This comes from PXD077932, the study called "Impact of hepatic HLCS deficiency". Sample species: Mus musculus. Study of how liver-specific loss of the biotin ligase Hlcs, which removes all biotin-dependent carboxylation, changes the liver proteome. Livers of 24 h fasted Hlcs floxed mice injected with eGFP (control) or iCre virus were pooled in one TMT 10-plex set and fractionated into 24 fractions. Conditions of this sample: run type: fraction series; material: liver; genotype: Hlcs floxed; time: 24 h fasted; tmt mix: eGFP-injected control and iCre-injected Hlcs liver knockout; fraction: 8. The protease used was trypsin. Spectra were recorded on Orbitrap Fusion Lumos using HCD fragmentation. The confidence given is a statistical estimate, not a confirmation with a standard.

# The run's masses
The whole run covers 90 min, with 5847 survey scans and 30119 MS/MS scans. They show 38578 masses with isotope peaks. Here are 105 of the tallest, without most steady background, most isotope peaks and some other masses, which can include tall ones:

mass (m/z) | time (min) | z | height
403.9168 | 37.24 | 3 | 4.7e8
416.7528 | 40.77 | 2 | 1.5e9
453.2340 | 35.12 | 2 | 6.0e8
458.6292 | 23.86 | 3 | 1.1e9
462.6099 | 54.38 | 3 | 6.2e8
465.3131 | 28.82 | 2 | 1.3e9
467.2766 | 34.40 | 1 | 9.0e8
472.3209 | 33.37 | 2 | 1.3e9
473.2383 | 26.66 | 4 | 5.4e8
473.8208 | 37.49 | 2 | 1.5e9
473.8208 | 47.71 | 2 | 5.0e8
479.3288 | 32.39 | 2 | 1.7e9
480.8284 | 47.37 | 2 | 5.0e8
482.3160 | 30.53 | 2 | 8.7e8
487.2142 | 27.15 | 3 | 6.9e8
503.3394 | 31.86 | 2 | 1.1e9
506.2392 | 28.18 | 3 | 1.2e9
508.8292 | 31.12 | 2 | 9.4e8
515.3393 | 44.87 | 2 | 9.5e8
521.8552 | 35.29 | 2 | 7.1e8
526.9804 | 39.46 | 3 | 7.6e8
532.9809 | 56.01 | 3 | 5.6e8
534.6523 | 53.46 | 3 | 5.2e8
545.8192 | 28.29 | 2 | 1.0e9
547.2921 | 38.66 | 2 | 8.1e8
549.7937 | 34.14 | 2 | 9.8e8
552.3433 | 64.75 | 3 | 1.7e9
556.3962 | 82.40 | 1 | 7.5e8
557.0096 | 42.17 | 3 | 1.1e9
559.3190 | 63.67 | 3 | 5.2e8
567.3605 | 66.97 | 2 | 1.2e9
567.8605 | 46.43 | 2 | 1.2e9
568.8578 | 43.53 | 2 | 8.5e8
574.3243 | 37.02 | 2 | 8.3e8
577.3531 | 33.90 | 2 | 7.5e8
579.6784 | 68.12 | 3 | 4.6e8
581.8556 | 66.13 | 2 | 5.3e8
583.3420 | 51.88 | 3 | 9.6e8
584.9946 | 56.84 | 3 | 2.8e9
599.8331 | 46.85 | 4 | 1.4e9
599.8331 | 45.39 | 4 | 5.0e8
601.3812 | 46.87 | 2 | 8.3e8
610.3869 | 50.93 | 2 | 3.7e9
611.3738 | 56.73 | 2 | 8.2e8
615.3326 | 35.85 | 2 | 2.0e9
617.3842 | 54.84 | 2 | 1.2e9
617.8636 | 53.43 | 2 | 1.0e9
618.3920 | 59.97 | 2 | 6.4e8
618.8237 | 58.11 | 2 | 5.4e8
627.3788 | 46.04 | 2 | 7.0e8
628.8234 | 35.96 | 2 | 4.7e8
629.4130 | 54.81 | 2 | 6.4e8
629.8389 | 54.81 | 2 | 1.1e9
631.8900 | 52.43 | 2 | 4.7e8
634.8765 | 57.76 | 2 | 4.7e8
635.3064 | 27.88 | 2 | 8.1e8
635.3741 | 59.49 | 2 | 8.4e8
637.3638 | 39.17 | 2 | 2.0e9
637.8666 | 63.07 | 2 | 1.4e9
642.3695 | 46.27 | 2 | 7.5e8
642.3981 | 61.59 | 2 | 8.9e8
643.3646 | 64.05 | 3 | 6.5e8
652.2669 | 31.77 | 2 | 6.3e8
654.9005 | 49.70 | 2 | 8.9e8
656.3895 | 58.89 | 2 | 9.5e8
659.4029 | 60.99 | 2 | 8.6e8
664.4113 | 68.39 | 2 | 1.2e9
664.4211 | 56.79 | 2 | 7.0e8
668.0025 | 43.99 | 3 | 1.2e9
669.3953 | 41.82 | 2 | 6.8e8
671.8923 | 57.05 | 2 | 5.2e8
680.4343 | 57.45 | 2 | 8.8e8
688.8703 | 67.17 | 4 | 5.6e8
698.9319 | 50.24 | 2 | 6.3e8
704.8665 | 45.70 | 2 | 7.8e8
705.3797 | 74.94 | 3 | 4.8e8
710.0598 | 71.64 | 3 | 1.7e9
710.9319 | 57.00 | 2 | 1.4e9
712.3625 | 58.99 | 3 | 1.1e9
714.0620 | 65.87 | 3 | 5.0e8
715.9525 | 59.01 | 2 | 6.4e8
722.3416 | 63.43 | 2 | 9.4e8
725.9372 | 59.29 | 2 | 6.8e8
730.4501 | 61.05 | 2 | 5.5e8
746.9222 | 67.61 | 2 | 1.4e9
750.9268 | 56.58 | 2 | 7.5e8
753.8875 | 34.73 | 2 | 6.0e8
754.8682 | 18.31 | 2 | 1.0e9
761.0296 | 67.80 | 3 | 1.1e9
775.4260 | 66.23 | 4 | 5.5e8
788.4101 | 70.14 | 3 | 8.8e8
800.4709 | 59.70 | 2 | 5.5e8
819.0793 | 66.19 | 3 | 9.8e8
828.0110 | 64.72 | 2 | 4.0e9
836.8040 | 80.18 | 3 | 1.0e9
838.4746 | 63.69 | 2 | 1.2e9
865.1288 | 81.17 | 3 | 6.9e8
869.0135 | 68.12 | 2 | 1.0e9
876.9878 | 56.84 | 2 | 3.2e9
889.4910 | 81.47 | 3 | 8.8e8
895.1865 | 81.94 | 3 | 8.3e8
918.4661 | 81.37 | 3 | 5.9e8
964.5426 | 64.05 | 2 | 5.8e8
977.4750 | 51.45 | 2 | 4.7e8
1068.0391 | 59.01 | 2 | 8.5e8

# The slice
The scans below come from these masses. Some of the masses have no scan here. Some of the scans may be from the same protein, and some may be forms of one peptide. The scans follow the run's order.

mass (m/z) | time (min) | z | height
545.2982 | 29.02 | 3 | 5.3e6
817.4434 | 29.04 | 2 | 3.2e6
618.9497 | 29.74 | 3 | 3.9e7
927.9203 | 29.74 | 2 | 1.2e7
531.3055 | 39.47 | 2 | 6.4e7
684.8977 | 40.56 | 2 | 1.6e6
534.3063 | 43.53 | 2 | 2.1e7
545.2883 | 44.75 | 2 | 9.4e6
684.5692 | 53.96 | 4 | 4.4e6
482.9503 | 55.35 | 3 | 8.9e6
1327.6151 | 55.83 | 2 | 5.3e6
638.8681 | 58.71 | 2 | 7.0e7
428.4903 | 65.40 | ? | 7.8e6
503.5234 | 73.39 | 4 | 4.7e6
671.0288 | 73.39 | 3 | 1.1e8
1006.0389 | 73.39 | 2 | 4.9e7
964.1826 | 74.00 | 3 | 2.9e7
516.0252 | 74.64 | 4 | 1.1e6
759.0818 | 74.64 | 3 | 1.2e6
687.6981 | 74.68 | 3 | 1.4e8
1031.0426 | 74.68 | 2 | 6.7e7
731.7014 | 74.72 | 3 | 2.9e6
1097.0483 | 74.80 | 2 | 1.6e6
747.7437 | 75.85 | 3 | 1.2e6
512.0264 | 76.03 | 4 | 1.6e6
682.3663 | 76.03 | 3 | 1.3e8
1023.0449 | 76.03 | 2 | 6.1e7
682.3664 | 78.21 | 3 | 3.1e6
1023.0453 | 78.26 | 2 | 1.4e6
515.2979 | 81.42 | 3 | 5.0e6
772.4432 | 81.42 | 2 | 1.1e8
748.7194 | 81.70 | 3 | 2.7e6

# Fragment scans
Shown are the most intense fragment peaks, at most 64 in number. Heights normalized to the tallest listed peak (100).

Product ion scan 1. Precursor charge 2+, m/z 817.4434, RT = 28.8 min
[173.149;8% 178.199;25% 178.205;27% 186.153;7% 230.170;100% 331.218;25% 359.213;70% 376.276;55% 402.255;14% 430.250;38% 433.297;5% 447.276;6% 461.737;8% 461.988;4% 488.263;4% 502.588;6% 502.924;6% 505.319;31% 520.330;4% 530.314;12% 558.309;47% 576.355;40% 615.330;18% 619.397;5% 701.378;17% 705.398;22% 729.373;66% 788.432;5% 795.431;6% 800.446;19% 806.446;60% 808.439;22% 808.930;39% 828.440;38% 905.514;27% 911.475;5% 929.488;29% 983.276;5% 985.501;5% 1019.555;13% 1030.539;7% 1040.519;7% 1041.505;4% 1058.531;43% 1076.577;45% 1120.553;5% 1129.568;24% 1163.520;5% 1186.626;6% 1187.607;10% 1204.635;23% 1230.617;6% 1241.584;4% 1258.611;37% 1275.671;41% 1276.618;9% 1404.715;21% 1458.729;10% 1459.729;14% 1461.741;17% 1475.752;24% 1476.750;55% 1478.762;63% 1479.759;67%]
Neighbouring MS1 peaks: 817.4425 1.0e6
Peak identities: whole tag = 230.170, a1 = 331.218, b1 = 359.213, y1 = 376.276, a2 = 402.255, b2 = 430.250, y2 = 505.319, a3 = 530.314, b3 = 558.309, y3 = 576.355, b4 = 615.330, a5 = 701.378, y4 = 705.398, b5 = 729.373, y5-H2O = 788.432, a6 = 800.446, y5 = 806.446, parent-H2O++ = 808.439, parent-NH3++ = 808.930, b6 = 828.440, y6 = 905.514, b7-H2O = 911.475, b7 = 929.488, y7 = 1019.555, a8 = 1030.539, b8-H2O = 1040.519, b8-NH3 = 1041.505, b8 = 1058.531, y8 = 1076.577, b9 = 1129.568, y9-H2O = 1186.626, y9-NH3 = 1187.607, y9 = 1204.635, a10 = 1230.617, b10-NH3 = 1241.584, b10 = 1258.611, y10 = 1275.671
Candidate sequences:
- [TMT6plex]-EAQGNVTEAEK[TMT6plex] (prob. 99%)

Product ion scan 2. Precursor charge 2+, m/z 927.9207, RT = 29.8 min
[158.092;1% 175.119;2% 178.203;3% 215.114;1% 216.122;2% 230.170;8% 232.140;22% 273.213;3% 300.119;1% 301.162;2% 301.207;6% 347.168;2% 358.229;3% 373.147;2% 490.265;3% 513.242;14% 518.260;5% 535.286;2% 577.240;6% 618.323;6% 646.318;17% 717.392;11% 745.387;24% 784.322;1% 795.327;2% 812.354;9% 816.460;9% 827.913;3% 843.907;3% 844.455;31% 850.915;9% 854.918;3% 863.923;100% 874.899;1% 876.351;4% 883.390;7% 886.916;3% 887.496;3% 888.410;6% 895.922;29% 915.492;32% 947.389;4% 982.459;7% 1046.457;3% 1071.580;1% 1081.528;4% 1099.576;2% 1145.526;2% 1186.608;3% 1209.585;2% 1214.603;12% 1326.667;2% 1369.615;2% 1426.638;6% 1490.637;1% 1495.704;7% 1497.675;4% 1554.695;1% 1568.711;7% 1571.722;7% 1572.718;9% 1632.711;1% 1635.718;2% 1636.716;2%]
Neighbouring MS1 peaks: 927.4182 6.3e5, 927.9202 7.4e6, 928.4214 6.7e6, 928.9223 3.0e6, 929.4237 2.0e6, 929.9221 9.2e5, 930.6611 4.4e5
Peak identities: y1-NH3 = 158.092, y1 = 175.119, y2-NH3 = 215.114, whole tag = 230.170, y2 = 232.140, a1 = 273.213, PSD internal = 300.119, b1 = 301.207, y3 = 347.168, b2 = 358.229, a3 = 490.265, b3 = 518.260, y5-CH4SO = 577.240, a4 = 618.323, b4 = 646.318, a5 = 717.392, b5 = 745.387, a6 = 816.460, b6 = 844.455, y8-CH4SO = 876.351, a7 = 887.496, parent-CH4SO++ = 895.922, b7 = 915.492, y9-CH4SO = 947.389, y10-CH4SO = 1046.457, a9 = 1071.580, b9 = 1099.576, y11-CH4SO = 1145.526, a10 = 1186.608, b10 = 1214.603, y14-CH4SO = 1490.637
Candidate sequences:
- [TMT6plex]-AGC[Carbamidomethyl]QVVAPSDM[Oxidation]M[Oxidation]DGR (prob. 99%)

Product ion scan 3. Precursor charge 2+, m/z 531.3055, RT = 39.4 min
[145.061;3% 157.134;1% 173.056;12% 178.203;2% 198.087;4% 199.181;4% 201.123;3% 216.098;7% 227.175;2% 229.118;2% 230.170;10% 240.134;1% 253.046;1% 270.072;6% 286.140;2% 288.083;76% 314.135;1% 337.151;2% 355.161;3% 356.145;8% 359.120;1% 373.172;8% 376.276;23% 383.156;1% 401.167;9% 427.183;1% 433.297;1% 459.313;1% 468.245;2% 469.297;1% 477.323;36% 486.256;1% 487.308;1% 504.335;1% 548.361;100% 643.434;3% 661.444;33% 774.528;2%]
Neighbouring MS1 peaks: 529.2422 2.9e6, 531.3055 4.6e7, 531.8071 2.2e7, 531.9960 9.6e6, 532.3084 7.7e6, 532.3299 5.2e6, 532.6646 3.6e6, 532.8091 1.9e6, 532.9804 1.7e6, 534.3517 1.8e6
Peak identities: a2 = 145.061, b2 = 173.056, LI-CO internal = 199.181, DL-CO internal = 201.123, LI internal = 227.175, DL internal = 229.118, whole tag = 230.170, b3-H2O = 270.072, GDL internal = 286.140, b3 = 288.083, a4 = 373.172, y1 = 376.276, b4-H2O = 383.156, b4 = 401.167, y2-H2O = 459.313, y2 = 477.323, y3 = 548.361, y4-H2O = 643.434, y4 = 661.444, y5 = 774.528
Candidate sequences:
- DGDLIATK[TMT6plex] (prob. 99%)

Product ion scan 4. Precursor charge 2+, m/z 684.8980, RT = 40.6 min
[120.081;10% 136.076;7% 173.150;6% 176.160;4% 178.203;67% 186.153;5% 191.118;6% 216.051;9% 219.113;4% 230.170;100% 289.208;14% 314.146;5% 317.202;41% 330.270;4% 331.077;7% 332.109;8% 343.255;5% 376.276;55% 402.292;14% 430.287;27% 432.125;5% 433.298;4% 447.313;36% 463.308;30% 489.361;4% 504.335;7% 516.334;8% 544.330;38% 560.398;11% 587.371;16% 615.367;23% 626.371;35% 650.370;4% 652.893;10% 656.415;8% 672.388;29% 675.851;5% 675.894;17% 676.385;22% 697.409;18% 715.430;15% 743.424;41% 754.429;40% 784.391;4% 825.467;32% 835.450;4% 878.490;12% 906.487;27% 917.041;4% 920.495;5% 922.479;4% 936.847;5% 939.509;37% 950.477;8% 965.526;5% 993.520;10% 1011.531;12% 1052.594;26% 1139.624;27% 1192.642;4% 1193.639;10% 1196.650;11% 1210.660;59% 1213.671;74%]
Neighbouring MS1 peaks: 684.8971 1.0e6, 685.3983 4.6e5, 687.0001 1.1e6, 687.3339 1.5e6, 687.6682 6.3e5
Peak identities: imm Y = 136.076, whole tag = 230.170, a1 = 289.208, NAGA internal = 314.146, b1 = 317.202, y1 = 376.276, a2 = 402.292, b2 = 430.287, y2 = 463.308, a3 = 516.334, b3 = 544.330, a4 = 587.371, b4 = 615.367, y3 = 626.371, b5 = 672.388, parent-H2O++ = 675.894, parent-NH3++ = 676.385, y4 = 697.409, a6 = 715.430, b6 = 743.424, y5 = 754.429, y6 = 825.467, a7 = 878.490, b7 = 906.487, y7-NH3 = 922.479, y7 = 939.509, a8 = 965.526, b8 = 993.520, y8 = 1052.594
Candidate sequences:
- [TMT6plex]-SLNAGAYSK[TMT6plex] (prob. 99%)

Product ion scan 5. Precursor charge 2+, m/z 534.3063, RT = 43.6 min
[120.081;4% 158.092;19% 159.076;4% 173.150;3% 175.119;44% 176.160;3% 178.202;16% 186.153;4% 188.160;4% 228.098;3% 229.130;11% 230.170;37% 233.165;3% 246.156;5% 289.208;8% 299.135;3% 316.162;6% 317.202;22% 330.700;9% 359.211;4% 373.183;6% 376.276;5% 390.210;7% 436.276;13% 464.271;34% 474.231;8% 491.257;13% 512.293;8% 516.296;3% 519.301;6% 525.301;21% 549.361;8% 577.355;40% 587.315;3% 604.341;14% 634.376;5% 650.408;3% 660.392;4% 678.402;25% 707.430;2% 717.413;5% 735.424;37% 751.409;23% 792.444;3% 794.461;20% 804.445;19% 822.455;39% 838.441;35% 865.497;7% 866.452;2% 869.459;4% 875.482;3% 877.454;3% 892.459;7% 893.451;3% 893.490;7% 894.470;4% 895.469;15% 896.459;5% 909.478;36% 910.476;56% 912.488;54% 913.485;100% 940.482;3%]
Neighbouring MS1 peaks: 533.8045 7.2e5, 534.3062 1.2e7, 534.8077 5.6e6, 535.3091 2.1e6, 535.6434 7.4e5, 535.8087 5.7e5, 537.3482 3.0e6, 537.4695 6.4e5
Peak identities: imm F = 120.081, y1-NH3 = 158.092, TG internal = 159.076, y1 = 175.119, y2-NH3 = 229.130, whole tag = 230.170, y2 = 246.156, a1 = 289.208, y3-NH3 = 316.162, b1 = 317.202, y4-NH3 = 373.183, y4 = 390.210, a2 = 436.276, b2 = 464.271, y5-NH3 = 474.231, y5 = 491.257, parent-H2O++ = 525.301, a3 = 549.361, b3 = 577.355, y6-NH3 = 587.315, y6 = 604.341, a4 = 650.408, b4-H2O = 660.392, b4 = 678.402, a5 = 707.430, b5-H2O = 717.413, b5 = 735.424, y7 = 751.409, a6 = 794.461, b6-H2O = 804.445, b6 = 822.455, a7 = 865.497, b7-H2O = 875.482, b7 = 893.490
Candidate sequences:
- [TMT6plex]-SFLTGSAR (prob. 99%)

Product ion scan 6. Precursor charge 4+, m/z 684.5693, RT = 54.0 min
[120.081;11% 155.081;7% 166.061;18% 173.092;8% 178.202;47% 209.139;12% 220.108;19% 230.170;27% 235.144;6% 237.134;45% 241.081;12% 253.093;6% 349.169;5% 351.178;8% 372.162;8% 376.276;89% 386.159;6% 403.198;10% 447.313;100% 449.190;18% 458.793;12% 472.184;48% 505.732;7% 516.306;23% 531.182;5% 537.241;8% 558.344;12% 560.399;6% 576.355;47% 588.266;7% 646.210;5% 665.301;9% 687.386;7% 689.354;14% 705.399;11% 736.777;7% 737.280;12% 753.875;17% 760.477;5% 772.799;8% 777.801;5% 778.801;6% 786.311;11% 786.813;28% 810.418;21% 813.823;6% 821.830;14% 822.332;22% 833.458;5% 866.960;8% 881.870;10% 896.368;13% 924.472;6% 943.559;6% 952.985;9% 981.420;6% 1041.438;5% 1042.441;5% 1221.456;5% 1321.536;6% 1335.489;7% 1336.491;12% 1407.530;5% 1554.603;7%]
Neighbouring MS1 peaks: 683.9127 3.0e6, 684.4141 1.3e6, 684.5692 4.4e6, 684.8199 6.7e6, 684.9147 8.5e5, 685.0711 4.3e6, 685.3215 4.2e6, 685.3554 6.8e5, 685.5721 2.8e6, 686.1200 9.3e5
Peak identities: imm F = 120.081, a2 = 209.139, whole tag = 230.170, b2 = 237.134, DH internal = 253.093, b3 = 351.178, y1 = 376.276, y2 = 447.313, DYDH internal = 531.182, b5 = 537.241, y3-H2O = 558.344, y3 = 576.355, b6 = 665.301, y4-H2O = 687.386, y4 = 705.399, b13-NH3++ = 777.801, b13++ = 786.311, b14++ = 821.830, b14++ iso1 = 822.332, y6 = 833.458, b9 = 1041.438, b9 iso1 = 1042.441
Candidate sequences:
- VHNDAQNFDYDHDAFLGAEEAK[TMT6plex] (prob. 99%)

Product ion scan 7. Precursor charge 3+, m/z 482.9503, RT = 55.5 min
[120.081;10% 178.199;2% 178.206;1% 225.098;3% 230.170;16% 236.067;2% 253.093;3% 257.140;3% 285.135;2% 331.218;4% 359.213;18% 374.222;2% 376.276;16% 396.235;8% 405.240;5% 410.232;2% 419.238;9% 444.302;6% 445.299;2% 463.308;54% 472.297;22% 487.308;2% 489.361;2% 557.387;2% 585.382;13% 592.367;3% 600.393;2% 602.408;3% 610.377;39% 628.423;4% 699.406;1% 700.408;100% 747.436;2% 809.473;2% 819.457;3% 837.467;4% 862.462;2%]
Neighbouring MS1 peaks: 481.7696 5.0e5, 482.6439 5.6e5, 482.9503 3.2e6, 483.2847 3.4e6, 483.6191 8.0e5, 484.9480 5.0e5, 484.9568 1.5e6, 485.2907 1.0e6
Peak identities: imm F = 120.081, DH-CO internal = 225.098, whole tag = 230.170, DH internal = 253.093, HF-CO internal = 257.140, HF internal = 285.135, a1 = 331.218, b1 = 359.213, y4++ = 374.222, y1 = 376.276, b5-H2O++ = 410.232, b5++ = 419.238, a2 = 444.302, y2-H2O = 445.299, y2 = 463.308, b2 = 472.297, a3 = 557.387, b3 = 585.382, y3-H2O = 592.367, y3 = 610.377, b4 = 700.408, y4 = 747.436, a5 = 809.473, b5-H2O = 819.457, b5 = 837.467, y5 = 862.462
Candidate sequences:
- [TMT6plex]-EILDHFSK[TMT6plex] (prob. 99%)

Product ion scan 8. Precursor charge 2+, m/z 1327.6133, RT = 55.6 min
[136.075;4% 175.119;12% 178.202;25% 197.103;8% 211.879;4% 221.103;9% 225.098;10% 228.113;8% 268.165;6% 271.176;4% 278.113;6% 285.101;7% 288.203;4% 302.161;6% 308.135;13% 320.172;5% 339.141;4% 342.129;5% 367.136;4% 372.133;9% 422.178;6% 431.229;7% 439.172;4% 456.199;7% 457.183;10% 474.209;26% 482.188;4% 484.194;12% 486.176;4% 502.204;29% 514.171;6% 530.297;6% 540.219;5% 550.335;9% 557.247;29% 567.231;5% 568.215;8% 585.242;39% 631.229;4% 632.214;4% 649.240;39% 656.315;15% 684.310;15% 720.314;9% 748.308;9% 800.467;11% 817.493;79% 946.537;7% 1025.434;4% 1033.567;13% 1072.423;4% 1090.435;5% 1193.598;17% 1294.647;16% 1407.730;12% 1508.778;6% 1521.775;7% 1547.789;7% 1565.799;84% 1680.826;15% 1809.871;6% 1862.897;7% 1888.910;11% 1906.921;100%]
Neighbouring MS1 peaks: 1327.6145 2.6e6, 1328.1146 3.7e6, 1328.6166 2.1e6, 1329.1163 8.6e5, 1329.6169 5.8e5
Peak identities: imm Y = 136.075, y1 = 175.119, SH-CO internal = 197.103, SH internal = 225.098, PGI internal = 268.165, y2-NH3 = 271.176, b2 = 278.113, HM[Oxidation] internal = 285.101, y2 = 288.203, NSH internal = 339.141, PED internal = 342.129, SHM[Oxidation] internal = 372.133, PGIY internal = 431.229, a4 = 474.209, b4-H2O = 484.194, NSHM[Oxidation] internal = 486.176, b4 = 502.204, PGIYV internal = 530.297, y4 = 550.335, b5-CH4SO = 585.242, b5-H2O = 631.229, b5-NH3 = 632.214, b5 = 649.240, b6-CH4SO = 684.310, a6 = 720.314, b6 = 748.308, y7-NH3 = 800.467, y7 = 817.493, y8 = 946.537, b9-CH4SO = 1025.434, y9 = 1033.567, y10 = 1193.598, y11 = 1294.647, y12 = 1407.730, y13 = 1508.778, y14-H2O = 1547.789, y14 = 1565.799, y15 = 1680.826, y16 = 1809.871, y17-H2O = 1888.910, y17 = 1906.921
Candidate sequences:
- YNSHM[Oxidation]VPEDGTLTC[Carbamidomethyl]SEPGIYVLR (prob. 99%)

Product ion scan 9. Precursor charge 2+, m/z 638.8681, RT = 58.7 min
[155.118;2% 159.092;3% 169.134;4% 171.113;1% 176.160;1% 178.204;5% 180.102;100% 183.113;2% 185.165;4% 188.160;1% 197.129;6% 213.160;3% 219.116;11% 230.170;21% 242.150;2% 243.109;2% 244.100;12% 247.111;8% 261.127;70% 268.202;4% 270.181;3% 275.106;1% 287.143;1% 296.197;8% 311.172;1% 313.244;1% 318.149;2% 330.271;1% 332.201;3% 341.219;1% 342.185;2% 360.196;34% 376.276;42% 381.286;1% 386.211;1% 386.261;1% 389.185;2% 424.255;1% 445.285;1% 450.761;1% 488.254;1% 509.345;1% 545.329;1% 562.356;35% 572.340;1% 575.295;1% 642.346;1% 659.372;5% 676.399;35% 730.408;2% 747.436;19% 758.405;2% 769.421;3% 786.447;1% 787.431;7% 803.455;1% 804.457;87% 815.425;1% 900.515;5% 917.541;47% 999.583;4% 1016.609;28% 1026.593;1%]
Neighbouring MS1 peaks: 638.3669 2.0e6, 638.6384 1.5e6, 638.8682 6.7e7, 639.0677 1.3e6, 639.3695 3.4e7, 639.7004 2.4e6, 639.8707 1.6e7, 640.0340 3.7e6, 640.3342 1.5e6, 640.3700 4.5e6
Peak identities: imm W = 159.092, LG internal = 171.113, VL-CO internal = 185.165, b2-CH4SO = 197.129, VL internal = 213.160, M[Oxidation]V-CO internal = 219.116, whole tag = 230.170, LGA internal = 242.150, GAN internal = 243.109, M[Oxidation]V internal = 247.111, b2 = 261.127, VLG internal = 270.181, b3-CH4SO = 296.197, a3 = 332.201, VLGA internal = 341.219, b3-H2O = 342.185, b3 = 360.196, y1 = 376.276, y6-NH3++ = 450.761, y2-NH3 = 545.329, y2 = 562.356, y3-NH3 = 659.372, y3 = 676.399, y4-NH3 = 730.408, y4 = 747.436, y5-NH3 = 787.431, y5 = 804.457, y6-NH3 = 900.515, y6 = 917.541, y7-NH3 = 999.583, y7 = 1016.609
Candidate sequences:
- IM[Oxidation]VLGANWK[TMT6plex] (prob. 99%)

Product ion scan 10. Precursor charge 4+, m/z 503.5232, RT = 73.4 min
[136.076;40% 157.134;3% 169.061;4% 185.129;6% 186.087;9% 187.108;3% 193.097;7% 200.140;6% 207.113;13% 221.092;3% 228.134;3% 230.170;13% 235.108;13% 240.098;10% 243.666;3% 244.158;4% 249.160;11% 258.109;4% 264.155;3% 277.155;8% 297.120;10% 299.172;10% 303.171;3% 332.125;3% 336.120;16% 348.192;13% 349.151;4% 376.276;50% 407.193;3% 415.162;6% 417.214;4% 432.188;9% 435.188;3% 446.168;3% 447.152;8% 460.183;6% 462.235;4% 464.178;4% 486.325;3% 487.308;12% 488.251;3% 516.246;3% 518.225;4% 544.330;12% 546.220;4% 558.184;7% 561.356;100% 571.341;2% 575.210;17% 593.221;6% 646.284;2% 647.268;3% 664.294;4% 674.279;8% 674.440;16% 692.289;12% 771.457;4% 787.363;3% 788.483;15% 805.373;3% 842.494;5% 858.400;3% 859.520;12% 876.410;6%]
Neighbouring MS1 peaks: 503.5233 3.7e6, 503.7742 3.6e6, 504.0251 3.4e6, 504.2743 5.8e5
Peak identities: imm Y = 136.076, IA-CO internal = 157.134, IA internal = 185.129, QG internal = 186.087, GY-CO internal = 193.097, NI-CO internal = 200.140, AY-CO internal = 207.113, GY internal = 221.092, NI internal = 228.134, whole tag = 230.170, AY internal = 235.108, b2-H2O = 240.098, y2-NH3++ = 244.158, YL-CO internal = 249.160, b2 = 258.109, YL internal = 277.155, b3-H2O = 297.120, LAN internal = 299.172, GYD internal = 336.120, IAY internal = 348.192, QGY internal = 349.151, y1 = 376.276, GYDV internal = 435.188, b4-H2O = 460.183, YLAN internal = 462.235, QGYD internal = 464.178, y2-H2O = 486.325, y2-NH3 = 487.308, y3-NH3 = 544.330, y3 = 561.356, b5-H2O = 575.210, b5 = 593.221, a6 = 664.294, b6-H2O = 674.279, y4 = 674.440, b6 = 692.289, y5-NH3 = 771.457, b7-H2O = 787.363, y5 = 788.483, b7 = 805.373, y6-NH3 = 842.494, b8-H2O = 858.400, y6 = 859.520, b8 = 876.410
Candidate sequences:
- EQGYDVIAYLANIGQK[TMT6plex] (prob. 99%)

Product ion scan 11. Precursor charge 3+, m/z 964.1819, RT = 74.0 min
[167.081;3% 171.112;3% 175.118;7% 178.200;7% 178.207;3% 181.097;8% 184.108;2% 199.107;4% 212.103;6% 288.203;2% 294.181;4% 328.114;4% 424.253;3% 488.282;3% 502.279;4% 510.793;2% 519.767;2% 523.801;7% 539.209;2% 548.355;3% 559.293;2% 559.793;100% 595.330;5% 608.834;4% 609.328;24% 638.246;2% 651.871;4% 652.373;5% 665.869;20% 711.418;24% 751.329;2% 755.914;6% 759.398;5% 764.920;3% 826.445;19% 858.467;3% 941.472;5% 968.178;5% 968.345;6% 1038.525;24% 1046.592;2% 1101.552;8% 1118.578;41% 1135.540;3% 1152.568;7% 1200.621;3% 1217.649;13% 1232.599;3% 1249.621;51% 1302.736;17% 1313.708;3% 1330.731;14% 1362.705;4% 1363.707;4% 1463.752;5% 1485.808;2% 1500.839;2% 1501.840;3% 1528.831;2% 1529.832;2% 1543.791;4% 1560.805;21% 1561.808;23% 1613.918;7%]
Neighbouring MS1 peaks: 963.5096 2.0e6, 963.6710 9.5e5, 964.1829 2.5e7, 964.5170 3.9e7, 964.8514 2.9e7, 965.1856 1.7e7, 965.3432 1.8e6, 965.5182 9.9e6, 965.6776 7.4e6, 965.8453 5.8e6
Peak identities: PT-CO internal = 171.112, y1 = 175.118, PT-H2O internal = 181.097, PN-CO internal = 184.108, PT internal = 199.107, PN internal = 212.103, y2 = 288.203, PDD internal = 328.114, b6++ = 502.279, y8++ = 519.767, PNPDD internal = 539.209, y4 = 548.355, b7++ = 559.793, b8++ = 609.328, PDDYF internal = 638.246, b9++ = 665.869, y5 = 711.418, PDDYFL internal = 751.329, b11-H2O++ = 755.914, b4-NH3 = 759.398, b11++ = 764.920, y6 = 826.445, b5-NH3 = 858.467, y7 = 941.472, y8 = 1038.525, b7-NH3 = 1101.552, b7 = 1118.578, y9-NH3 = 1135.540, y9 = 1152.568, b8-NH3 = 1200.621, b8 = 1217.649, y10-NH3 = 1232.599, y10 = 1249.621, a9 = 1302.736, b9-NH3 = 1313.708, b9 = 1330.731, y11 = 1362.705, y11 iso1 = 1363.707, y12 = 1463.752, a11 = 1500.839, a11 iso1 = 1501.840, b11 = 1528.831, b11 iso1 = 1529.832, y13-NH3 = 1543.791, y13 = 1560.805, y13 iso1 = 1561.808
Candidate sequences:
- [TMT6plex]-FRENVQDVLPTLPNPDDYFLLR (prob. 99%)

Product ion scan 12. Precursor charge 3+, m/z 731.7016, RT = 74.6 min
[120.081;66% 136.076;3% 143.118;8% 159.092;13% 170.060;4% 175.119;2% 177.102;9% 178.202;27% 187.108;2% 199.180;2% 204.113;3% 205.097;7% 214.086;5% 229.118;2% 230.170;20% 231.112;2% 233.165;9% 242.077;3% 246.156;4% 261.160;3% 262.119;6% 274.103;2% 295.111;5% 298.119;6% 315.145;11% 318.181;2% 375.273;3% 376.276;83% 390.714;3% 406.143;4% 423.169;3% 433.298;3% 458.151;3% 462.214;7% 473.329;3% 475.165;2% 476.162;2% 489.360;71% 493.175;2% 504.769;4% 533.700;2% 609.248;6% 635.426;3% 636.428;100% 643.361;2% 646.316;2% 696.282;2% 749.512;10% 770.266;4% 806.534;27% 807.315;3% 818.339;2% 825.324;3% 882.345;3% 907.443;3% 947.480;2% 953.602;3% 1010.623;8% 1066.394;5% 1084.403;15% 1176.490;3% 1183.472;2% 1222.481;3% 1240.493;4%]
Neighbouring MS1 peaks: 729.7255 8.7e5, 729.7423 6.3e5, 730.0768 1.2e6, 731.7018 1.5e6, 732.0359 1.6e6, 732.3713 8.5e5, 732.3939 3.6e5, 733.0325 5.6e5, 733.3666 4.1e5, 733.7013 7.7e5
Peak identities: imm F = 120.081, imm W = 159.092, GF-CO internal = 177.102, GF internal = 205.097, whole tag = 230.170, IF-CO internal = 233.165, IF internal = 261.160, GFG internal = 262.119, SEG internal = 274.103, FM[Oxidation] internal = 295.111, b2-NH3 = 298.119, b2 = 315.145, FGI internal = 318.181, y1 = 376.276, QFM[Oxidation] internal = 423.169, b3 = 462.214, y2 = 489.360, b4 = 609.248, y3 = 636.428, b5 = 696.282, y4 = 749.512, y5 = 806.534, b6-H2O = 807.315, b6 = 825.324, b7 = 882.345, y6 = 953.602, y7 = 1010.623, b9-H2O = 1066.394, b9 = 1084.403, b11-CH4SO = 1176.490, b10 = 1183.472, b11-H2O = 1222.481, b11 = 1240.493
Candidate sequences:
- WQFM[Oxidation]SEGSDVGFGIFLK[TMT6plex] (prob. 99%)

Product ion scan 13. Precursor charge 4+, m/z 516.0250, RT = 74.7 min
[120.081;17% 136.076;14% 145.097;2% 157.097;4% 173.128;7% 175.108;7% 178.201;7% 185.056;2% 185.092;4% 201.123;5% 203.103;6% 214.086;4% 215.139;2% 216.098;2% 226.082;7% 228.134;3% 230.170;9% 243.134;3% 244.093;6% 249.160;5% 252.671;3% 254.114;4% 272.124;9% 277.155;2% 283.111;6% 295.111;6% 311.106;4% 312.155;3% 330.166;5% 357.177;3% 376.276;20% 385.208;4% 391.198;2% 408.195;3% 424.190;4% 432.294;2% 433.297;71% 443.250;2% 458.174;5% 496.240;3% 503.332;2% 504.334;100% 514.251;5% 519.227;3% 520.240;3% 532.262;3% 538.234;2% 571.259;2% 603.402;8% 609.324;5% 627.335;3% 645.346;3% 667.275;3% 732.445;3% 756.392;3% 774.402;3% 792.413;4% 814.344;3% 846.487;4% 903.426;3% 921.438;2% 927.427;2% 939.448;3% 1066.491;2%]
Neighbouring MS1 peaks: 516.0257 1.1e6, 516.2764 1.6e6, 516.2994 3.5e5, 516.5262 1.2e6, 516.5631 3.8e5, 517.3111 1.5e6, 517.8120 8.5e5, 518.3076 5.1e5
Peak identities: imm F = 120.081, imm Y = 136.076, SL-CO internal = 173.128, a2 = 175.108, b2-H2O = 185.092, SL internal = 201.123, b2 = 203.103, LE-CO internal = 215.139, NE-CO internal = 216.098, NE-H2O internal = 226.082, LN internal = 228.134, whole tag = 230.170, LE internal = 243.134, NE internal = 244.093, YL-CO internal = 249.160, y3++ = 252.671, b3-H2O = 272.124, YL internal = 277.155, M[Oxidation]Y-CO internal = 283.111, FM[Oxidation] internal = 295.111, M[Oxidation]Y internal = 311.106, SLE-H2O internal = 312.155, SLE internal = 330.166, LNE internal = 357.177, y1 = 376.276, b4-H2O = 385.208, YLN internal = 391.198, LFM[Oxidation] internal = 408.195, M[Oxidation]YL internal = 424.190, y2 = 433.297, SLEL internal = 443.250, FM[Oxidation]Y internal = 458.174, y3 = 504.334, b5-H2O = 514.251, YLNE internal = 520.240, b5 = 532.262, M[Oxidation]YLN internal = 538.234, LFM[Oxidation]Y internal = 571.259, y4 = 603.402, b6-H2O = 627.335, b6 = 645.346, y5 = 732.445, b7-H2O = 774.402, b7 = 792.413, y6 = 846.487, b8-H2O = 921.438, b8 = 939.448
Candidate sequences:
- TTSLELFM[Oxidation]YLNEVAGK[TMT6plex] (prob. 99%)

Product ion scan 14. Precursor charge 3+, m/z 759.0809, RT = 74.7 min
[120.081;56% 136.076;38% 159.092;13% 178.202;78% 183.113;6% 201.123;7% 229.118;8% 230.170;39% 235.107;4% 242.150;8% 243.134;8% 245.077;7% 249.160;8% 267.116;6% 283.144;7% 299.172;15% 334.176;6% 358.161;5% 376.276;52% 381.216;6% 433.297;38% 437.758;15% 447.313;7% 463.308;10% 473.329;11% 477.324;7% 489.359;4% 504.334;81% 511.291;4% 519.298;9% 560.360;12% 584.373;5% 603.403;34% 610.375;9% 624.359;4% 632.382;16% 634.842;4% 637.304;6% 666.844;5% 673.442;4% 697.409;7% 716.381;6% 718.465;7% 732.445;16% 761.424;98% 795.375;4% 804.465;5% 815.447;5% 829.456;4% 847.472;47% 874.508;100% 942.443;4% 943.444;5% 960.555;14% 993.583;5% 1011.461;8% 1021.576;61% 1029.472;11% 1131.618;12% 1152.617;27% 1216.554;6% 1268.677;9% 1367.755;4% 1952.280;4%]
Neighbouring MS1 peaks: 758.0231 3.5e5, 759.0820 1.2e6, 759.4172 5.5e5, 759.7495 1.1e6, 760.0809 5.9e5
Against scan 13, the neutral mass is about 214.15 Da heavier. Shared peaks include that scan's y1, y2, y3, y4 and y5.
Peak identities: imm F = 120.081, imm Y = 136.076, SL-H2O internal = 183.113, SL internal = 201.123, LN[Deamidated] internal = 229.118, whole tag = 230.170, LE internal = 243.134, N[Deamidated]E internal = 245.077, LN[Deamidated]E internal = 358.161, y1 = 376.276, y2 = 433.297, y3 = 504.334, b3 = 519.298, y4 = 603.403, b4 = 632.382, y5 = 732.445, b5 = 761.424, y6-H2O = 829.456, y6 = 847.472, b6 = 874.508, y7 = 960.555, a7 = 993.583, b7 = 1021.576, b8 = 1152.617
Candidate sequences:
- [TMT6plex]-TTSLELFMYLN[Deamidated]EVAGK[TMT6plex] (prob. 99%)

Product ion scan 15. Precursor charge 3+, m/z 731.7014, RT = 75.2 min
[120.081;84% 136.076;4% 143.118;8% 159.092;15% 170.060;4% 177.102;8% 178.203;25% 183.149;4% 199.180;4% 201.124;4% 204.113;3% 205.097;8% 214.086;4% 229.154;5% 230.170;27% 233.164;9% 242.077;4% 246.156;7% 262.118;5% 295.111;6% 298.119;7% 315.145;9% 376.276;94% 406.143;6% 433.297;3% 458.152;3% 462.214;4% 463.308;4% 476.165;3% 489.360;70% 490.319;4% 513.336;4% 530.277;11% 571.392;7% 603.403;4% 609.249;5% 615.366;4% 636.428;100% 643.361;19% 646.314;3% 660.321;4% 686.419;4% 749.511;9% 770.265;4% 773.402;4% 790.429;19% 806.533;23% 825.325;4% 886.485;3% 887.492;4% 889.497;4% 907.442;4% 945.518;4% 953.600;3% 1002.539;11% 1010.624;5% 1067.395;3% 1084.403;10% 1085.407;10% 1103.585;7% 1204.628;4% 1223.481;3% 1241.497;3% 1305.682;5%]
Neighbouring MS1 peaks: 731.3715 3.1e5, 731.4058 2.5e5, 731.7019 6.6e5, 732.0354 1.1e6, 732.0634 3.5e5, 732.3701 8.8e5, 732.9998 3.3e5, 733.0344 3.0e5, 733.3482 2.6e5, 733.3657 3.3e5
Same precursor as scan 12. Recurring here: that scan's b9, y1, y2, y3, y4, y5, y6 and y7.
Peak identities: imm F = 120.081, imm W = 159.092, GF-CO internal = 177.102, GF internal = 205.097, whole tag = 230.170, GFG internal = 262.118, FM[Oxidation] internal = 295.111, b2-NH3 = 298.119, b2 = 315.145, y1 = 376.276, b3 = 462.214, y2 = 489.360, b4 = 609.249, y3 = 636.428, y4 = 749.511, y5 = 806.533, b6 = 825.325, y6 = 953.600, y7 = 1010.624, b9 = 1084.403, b9 iso1 = 1085.407
Candidate sequences:
- WQFM[Oxidation]SEGSDVGFGIFLK[TMT6plex] (prob. 99%)

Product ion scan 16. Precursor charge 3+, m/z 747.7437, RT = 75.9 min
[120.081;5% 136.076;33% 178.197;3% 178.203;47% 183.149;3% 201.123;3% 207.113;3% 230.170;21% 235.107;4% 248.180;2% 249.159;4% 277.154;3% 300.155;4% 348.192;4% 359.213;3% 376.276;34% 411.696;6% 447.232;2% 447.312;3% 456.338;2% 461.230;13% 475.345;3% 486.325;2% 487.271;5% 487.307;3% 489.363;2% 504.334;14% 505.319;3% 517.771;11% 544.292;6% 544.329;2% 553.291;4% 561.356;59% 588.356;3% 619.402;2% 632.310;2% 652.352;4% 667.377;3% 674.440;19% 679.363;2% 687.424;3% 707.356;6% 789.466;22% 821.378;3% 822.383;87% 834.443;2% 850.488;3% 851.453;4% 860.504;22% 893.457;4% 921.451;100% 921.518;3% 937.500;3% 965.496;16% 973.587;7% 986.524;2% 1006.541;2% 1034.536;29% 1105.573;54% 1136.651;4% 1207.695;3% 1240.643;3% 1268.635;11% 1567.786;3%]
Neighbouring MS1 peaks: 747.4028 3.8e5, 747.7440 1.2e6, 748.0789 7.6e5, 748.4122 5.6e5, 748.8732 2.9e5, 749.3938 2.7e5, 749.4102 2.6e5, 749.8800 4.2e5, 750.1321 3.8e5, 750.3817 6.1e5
Against scan 10, the neutral mass is about 230.15 Da heavier. The peaks in common include scan 10's y1, y3 and y4.
Peak identities: imm Y = 136.076, AY-CO internal = 207.113, whole tag = 230.170, AY internal = 235.107, YL-CO internal = 249.159, YL internal = 277.154, LAN[Deamidated] internal = 300.155, IAY internal = 348.192, b1 = 359.213, y1 = 376.276, y2-H2O = 486.325, b2 = 487.271, y2 = 504.334, b3 = 544.292, y3-NH3 = 544.329, y3 = 561.356, y4 = 674.440, a4 = 679.363, b4 = 707.356, y5 = 789.466, b5 = 822.383, y6 = 860.504, a6 = 893.457, b6 = 921.451, y7 = 973.587, a7 = 1006.541, b7 = 1034.536, b8 = 1105.573, y8 = 1136.651, y9 = 1207.695, a9 = 1240.643, b9 = 1268.635, b12 = 1567.786
Candidate sequences:
- [TMT6plex]-EQGYDVIAYLAN[Deamidated]IGQK[TMT6plex] (prob. 99%)

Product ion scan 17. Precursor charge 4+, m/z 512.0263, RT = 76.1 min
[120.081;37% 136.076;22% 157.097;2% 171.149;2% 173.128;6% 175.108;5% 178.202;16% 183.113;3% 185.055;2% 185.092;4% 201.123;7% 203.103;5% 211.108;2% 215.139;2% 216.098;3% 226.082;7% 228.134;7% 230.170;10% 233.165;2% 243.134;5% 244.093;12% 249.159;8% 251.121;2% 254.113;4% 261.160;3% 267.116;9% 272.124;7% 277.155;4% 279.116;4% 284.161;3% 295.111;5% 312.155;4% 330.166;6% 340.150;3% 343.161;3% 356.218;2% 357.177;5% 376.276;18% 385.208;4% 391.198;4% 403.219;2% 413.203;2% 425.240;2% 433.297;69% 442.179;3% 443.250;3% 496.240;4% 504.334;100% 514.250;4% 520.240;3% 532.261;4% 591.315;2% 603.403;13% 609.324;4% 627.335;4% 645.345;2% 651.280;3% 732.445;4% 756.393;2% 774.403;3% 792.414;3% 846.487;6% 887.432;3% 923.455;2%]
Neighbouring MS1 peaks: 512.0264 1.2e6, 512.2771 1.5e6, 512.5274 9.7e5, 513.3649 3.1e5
Relative to scan 13, the neutral mass is about 15.99 Da lighter. The peaks in common include that scan's b6, b7, y1, y2, y3, y4, y5 and y6. Moved by the same mass: that scan's b8 to 923.455.
Peak identities: imm F = 120.081, imm Y = 136.076, SL-CO internal = 173.128, a2 = 175.108, SL-H2O internal = 183.113, b2-H2O = 185.092, SL internal = 201.123, b2 = 203.103, LE-CO internal = 215.139, NE-CO internal = 216.098, NE-H2O internal = 226.082, LN internal = 228.134, whole tag = 230.170, LF-CO internal = 233.165, LE internal = 243.134, NE internal = 244.093, YL-CO internal = 249.159, FM-CO internal = 251.121, LF internal = 261.160, MY-CO internal = 267.116, b3-H2O = 272.124, YL internal = 277.155, FM internal = 279.116, MY internal = 295.111, SLE-H2O internal = 312.155, SLE internal = 330.166, NEV internal = 343.161, LEL internal = 356.218, LNE internal = 357.177, y1 = 376.276, b4-H2O = 385.208, YLN internal = 391.198, b4 = 403.219, y2 = 433.297, FMY internal = 442.179, SLEL internal = 443.250, y3 = 504.334, b5-H2O = 514.250, YLNE internal = 520.240, b5 = 532.261, y4 = 603.403, b6 = 645.345, y5 = 732.445, b7-H2O = 774.403, b7 = 792.414, y6 = 846.487, b8 = 923.455
Candidate sequences:
- TTSLELFMYLNEVAGK[TMT6plex] (prob. 99%)

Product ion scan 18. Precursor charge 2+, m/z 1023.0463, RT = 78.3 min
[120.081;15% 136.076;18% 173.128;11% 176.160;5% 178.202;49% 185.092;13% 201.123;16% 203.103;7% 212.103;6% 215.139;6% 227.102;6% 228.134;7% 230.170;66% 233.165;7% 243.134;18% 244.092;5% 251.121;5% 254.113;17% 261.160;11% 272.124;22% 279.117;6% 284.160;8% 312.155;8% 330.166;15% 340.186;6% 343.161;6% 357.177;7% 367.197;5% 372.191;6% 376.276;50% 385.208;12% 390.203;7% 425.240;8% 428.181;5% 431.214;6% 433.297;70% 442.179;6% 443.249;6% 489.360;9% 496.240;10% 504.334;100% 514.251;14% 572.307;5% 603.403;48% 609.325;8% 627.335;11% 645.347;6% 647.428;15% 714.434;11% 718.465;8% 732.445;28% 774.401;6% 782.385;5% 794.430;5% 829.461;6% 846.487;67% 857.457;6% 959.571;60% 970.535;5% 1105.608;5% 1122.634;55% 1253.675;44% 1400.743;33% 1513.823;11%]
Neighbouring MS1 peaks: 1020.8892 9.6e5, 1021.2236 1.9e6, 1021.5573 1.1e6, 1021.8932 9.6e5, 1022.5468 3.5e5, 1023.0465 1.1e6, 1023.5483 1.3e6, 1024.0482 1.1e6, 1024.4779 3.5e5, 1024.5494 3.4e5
The same neutral mass as scan 17, in a different charge state, but 2 min later. The peaks in common include scan 17's b2, b6, y1, y2, y3, y4, y5 and y6.
Peak identities: imm F = 120.081, imm Y = 136.076, SL-CO internal = 173.128, b2-H2O = 185.092, SL internal = 201.123, b2 = 203.103, LE-CO internal = 215.139, LN internal = 228.134, whole tag = 230.170, LF-CO internal = 233.165, LE internal = 243.134, NE internal = 244.092, FM-CO internal = 251.121, LF internal = 261.160, b3-H2O = 272.124, FM internal = 279.117, SLE-H2O internal = 312.155, SLE internal = 330.166, NEV internal = 343.161, LNE internal = 357.177, ELF-H2O internal = 372.191, y1 = 376.276, b4-H2O = 385.208, ELF internal = 390.203, TSLE internal = 431.214, y2 = 433.297, FMY internal = 442.179, SLEL internal = 443.249, y3 = 504.334, b5-H2O = 514.251, y4 = 603.403, y9++ = 627.335, b6 = 645.347, y5-H2O = 714.434, y5 = 732.445, b7-H2O = 774.401, y6-NH3 = 829.461, y6 = 846.487, y7 = 959.571, y8-NH3 = 1105.608, y8 = 1122.634, y9 = 1253.675, y10 = 1400.743, y11 = 1513.823
Candidate sequences:
- TTSLELFMYLNEVAGK[TMT6plex] (prob. 99%)

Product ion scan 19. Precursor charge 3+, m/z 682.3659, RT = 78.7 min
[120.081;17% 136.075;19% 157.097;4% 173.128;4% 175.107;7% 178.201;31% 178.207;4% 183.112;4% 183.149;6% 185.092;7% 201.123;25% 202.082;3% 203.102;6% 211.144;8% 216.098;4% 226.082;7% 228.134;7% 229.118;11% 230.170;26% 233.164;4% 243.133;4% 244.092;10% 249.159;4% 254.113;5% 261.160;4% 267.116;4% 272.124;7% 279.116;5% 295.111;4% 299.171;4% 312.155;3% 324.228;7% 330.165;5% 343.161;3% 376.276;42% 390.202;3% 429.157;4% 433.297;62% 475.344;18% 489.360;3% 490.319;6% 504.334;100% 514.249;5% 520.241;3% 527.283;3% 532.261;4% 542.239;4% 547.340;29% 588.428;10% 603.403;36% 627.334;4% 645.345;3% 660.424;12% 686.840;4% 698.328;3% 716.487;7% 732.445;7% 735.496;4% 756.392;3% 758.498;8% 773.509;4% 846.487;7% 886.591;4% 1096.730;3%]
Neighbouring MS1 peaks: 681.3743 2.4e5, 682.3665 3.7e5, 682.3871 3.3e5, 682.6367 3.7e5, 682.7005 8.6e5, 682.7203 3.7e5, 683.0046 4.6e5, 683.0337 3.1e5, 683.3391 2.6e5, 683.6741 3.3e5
The same neutral mass as scan 17, at another charge, but 3 min later. Recurring here: that scan's b5, b6, y1, y2, y3, y4, y5 and y6.
Peak identities: imm F = 120.081, imm Y = 136.075, SL-CO internal = 173.128, a2 = 175.107, SL-H2O internal = 183.112, b2-H2O = 185.092, SL internal = 201.123, b2 = 203.102, NE-CO internal = 216.098, NE-H2O internal = 226.082, LN internal = 228.134, EV internal = 229.118, whole tag = 230.170, LF-CO internal = 233.164, LE internal = 243.133, NE internal = 244.092, LF internal = 261.160, MY-CO internal = 267.116, b3-H2O = 272.124, FM internal = 279.116, MY internal = 295.111, SLE-H2O internal = 312.155, SLE internal = 330.165, NEV internal = 343.161, y1 = 376.276, ELF internal = 390.202, y2 = 433.297, y3 = 504.334, b5-H2O = 514.249, YLNE internal = 520.241, b5 = 532.261, y4 = 603.403, b6 = 645.345, y5 = 732.445, y6 = 846.487
Candidate sequences:
- TTSLELFMYLNEVAGK[TMT6plex] (prob. 99%)

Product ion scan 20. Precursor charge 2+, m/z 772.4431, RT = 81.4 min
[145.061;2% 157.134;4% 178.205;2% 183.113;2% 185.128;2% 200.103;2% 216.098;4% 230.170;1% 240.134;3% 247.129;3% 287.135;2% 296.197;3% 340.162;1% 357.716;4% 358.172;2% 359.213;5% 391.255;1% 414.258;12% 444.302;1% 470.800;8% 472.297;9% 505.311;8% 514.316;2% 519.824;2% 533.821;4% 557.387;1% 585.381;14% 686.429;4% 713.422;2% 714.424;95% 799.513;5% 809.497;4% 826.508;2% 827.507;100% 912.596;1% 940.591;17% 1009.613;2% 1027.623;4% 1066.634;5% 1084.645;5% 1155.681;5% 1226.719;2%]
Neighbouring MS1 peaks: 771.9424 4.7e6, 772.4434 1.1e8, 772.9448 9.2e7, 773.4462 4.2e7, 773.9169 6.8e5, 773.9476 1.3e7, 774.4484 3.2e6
Peak identities: SG internal = 145.061, AL-CO internal = 157.134, AL internal = 185.128, GAA internal = 200.103, SGA internal = 216.098, whole tag = 230.170, y2 = 247.129, SGAA internal = 287.135, b1 = 359.213, a2 = 444.302, b2 = 472.297, a3 = 557.387, b3 = 585.381, a4 = 686.429, b4 = 714.424, a5 = 799.513, b5-H2O = 809.497, b5 = 827.507, a6 = 912.596, b6 = 940.591, b7-H2O = 1009.613, b7 = 1027.623, b8-H2O = 1066.634, b8 = 1084.645, b9 = 1155.681, b10 = 1226.719
Candidate sequences:
- [TMT6plex]-ELIEIISGAAALD (prob. 99%)

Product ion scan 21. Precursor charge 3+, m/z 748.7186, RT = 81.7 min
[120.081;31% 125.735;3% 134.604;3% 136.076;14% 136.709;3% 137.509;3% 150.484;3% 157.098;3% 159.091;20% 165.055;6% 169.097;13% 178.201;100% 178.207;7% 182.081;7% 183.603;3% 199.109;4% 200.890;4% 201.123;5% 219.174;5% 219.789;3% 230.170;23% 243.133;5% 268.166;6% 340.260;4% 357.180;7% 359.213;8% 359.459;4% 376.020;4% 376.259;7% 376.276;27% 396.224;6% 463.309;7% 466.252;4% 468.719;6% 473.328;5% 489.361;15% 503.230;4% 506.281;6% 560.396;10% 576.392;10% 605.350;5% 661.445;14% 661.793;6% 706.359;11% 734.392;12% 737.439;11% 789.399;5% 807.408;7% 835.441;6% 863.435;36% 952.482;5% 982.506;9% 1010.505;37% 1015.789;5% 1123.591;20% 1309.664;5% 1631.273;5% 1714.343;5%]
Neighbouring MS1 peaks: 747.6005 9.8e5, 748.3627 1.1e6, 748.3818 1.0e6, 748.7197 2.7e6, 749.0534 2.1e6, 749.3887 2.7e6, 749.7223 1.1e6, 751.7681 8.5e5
Peak identities: imm F = 120.081, imm Y = 136.076, imm W = 159.091, y1 = 182.081, whole tag = 230.170, PAV internal = 268.166, b1 = 359.213, PAVQ internal = 396.224, b2 = 506.281, b3 = 605.350, b4 = 734.392, a5 = 835.441, b5 = 863.435, a6 = 982.506, b6 = 1010.505, b7 = 1123.591, b8 = 1309.664
Candidate sequences:
- [TMT6plex]-EFVEEFIWPAVQSSALY (prob. 99%)

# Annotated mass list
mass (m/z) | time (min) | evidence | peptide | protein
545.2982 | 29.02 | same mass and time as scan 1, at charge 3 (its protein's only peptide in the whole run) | [TMT6plex]-EAQGNVTEAEK[TMT6plex] | Ccdc51 (rests on one peptide)
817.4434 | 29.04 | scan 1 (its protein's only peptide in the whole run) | [TMT6plex]-EAQGNVTEAEK[TMT6plex] | Ccdc51 (rests on one peptide)
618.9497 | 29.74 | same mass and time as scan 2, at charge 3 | [TMT6plex]-AGC[Carbamidomethyl]QVVAPSDM[Oxidation]M[Oxidation]DGR | Alad
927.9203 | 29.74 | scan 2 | [TMT6plex]-AGC[Carbamidomethyl]QVVAPSDM[Oxidation]M[Oxidation]DGR | Alad
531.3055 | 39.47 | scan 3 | DGDLIATK[TMT6plex] | Calu
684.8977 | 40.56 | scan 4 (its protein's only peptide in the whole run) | [TMT6plex]-SLNAGAYSK[TMT6plex] | Ppt1 (rests on one peptide)
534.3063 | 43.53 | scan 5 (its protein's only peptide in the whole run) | [TMT6plex]-SFLTGSAR | Ugt1a9 (rests on one peptide)
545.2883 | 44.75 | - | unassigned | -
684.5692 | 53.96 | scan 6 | VHNDAQNFDYDHDAFLGAEEAK[TMT6plex] | Calu
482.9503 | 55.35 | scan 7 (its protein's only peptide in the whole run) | [TMT6plex]-EILDHFSK[TMT6plex] | Hsd17b2 (rests on one peptide)
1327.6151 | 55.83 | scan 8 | YNSHM[Oxidation]VPEDGTLTC[Carbamidomethyl]SEPGIYVLR | Sec14l2
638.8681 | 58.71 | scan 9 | IM[Oxidation]VLGANWK[TMT6plex] | Sec14l2
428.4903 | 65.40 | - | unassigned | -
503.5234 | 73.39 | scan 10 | EQGYDVIAYLANIGQK[TMT6plex] | Ass1
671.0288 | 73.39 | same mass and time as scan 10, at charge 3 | EQGYDVIAYLANIGQK[TMT6plex] | Ass1
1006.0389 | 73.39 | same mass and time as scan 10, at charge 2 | EQGYDVIAYLANIGQK[TMT6plex] | Ass1
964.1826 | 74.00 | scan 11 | [TMT6plex]-FRENVQDVLPTLPNPDDYFLLR | Sec14l2
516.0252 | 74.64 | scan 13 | TTSLELFM[Oxidation]YLNEVAGK[TMT6plex] | Ass1
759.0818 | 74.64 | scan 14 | [TMT6plex]-TTSLELFMYLN[Deamidated]EVAGK[TMT6plex] | Ass1
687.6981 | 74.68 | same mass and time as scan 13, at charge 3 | TTSLELFM[Oxidation]YLNEVAGK[TMT6plex] | Ass1
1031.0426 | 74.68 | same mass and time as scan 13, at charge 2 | TTSLELFM[Oxidation]YLNEVAGK[TMT6plex] | Ass1
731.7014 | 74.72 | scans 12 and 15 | WQFM[Oxidation]SEGSDVGFGIFLK[TMT6plex] | Sec14l2
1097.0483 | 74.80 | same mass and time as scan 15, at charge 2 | WQFM[Oxidation]SEGSDVGFGIFLK[TMT6plex] | Sec14l2
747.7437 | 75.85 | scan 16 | [TMT6plex]-EQGYDVIAYLAN[Deamidated]IGQK[TMT6plex] | Ass1
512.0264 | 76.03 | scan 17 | TTSLELFMYLNEVAGK[TMT6plex] | Ass1
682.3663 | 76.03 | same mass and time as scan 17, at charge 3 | TTSLELFMYLNEVAGK[TMT6plex] | Ass1
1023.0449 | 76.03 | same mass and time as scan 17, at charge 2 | TTSLELFMYLNEVAGK[TMT6plex] | Ass1
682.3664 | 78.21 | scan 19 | TTSLELFMYLNEVAGK[TMT6plex] | Ass1
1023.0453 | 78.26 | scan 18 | TTSLELFMYLNEVAGK[TMT6plex] | Ass1
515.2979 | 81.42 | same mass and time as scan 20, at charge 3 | [TMT6plex]-ELIEIISGAAALD | Atp5f1c
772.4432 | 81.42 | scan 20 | [TMT6plex]-ELIEIISGAAALD | Atp5f1c
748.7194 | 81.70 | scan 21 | [TMT6plex]-EFVEEFIWPAVQSSALY | Ass1

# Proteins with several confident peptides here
- Scans 3 and 6: 2 peptides of Calumenin (Calu, O35887). These scans cover residues 38-59 and 166-173 of its 315 residues.
- Scans 8, 9, 11, 12 and 15: 4 peptides of SEC14-like protein 2 (Sec14l2, Q99J08). These scans cover residues 19-40, 217-225, 305-321 and 342-364 of its 403 residues.
- Scans 10, 13, 14, 16, 17, 18, 19 and 21: 3 peptides of Argininosuccinate synthase (Ass1, P16460). These scans cover residues 26-41, 67-83 and 245-260 of its 412 residues.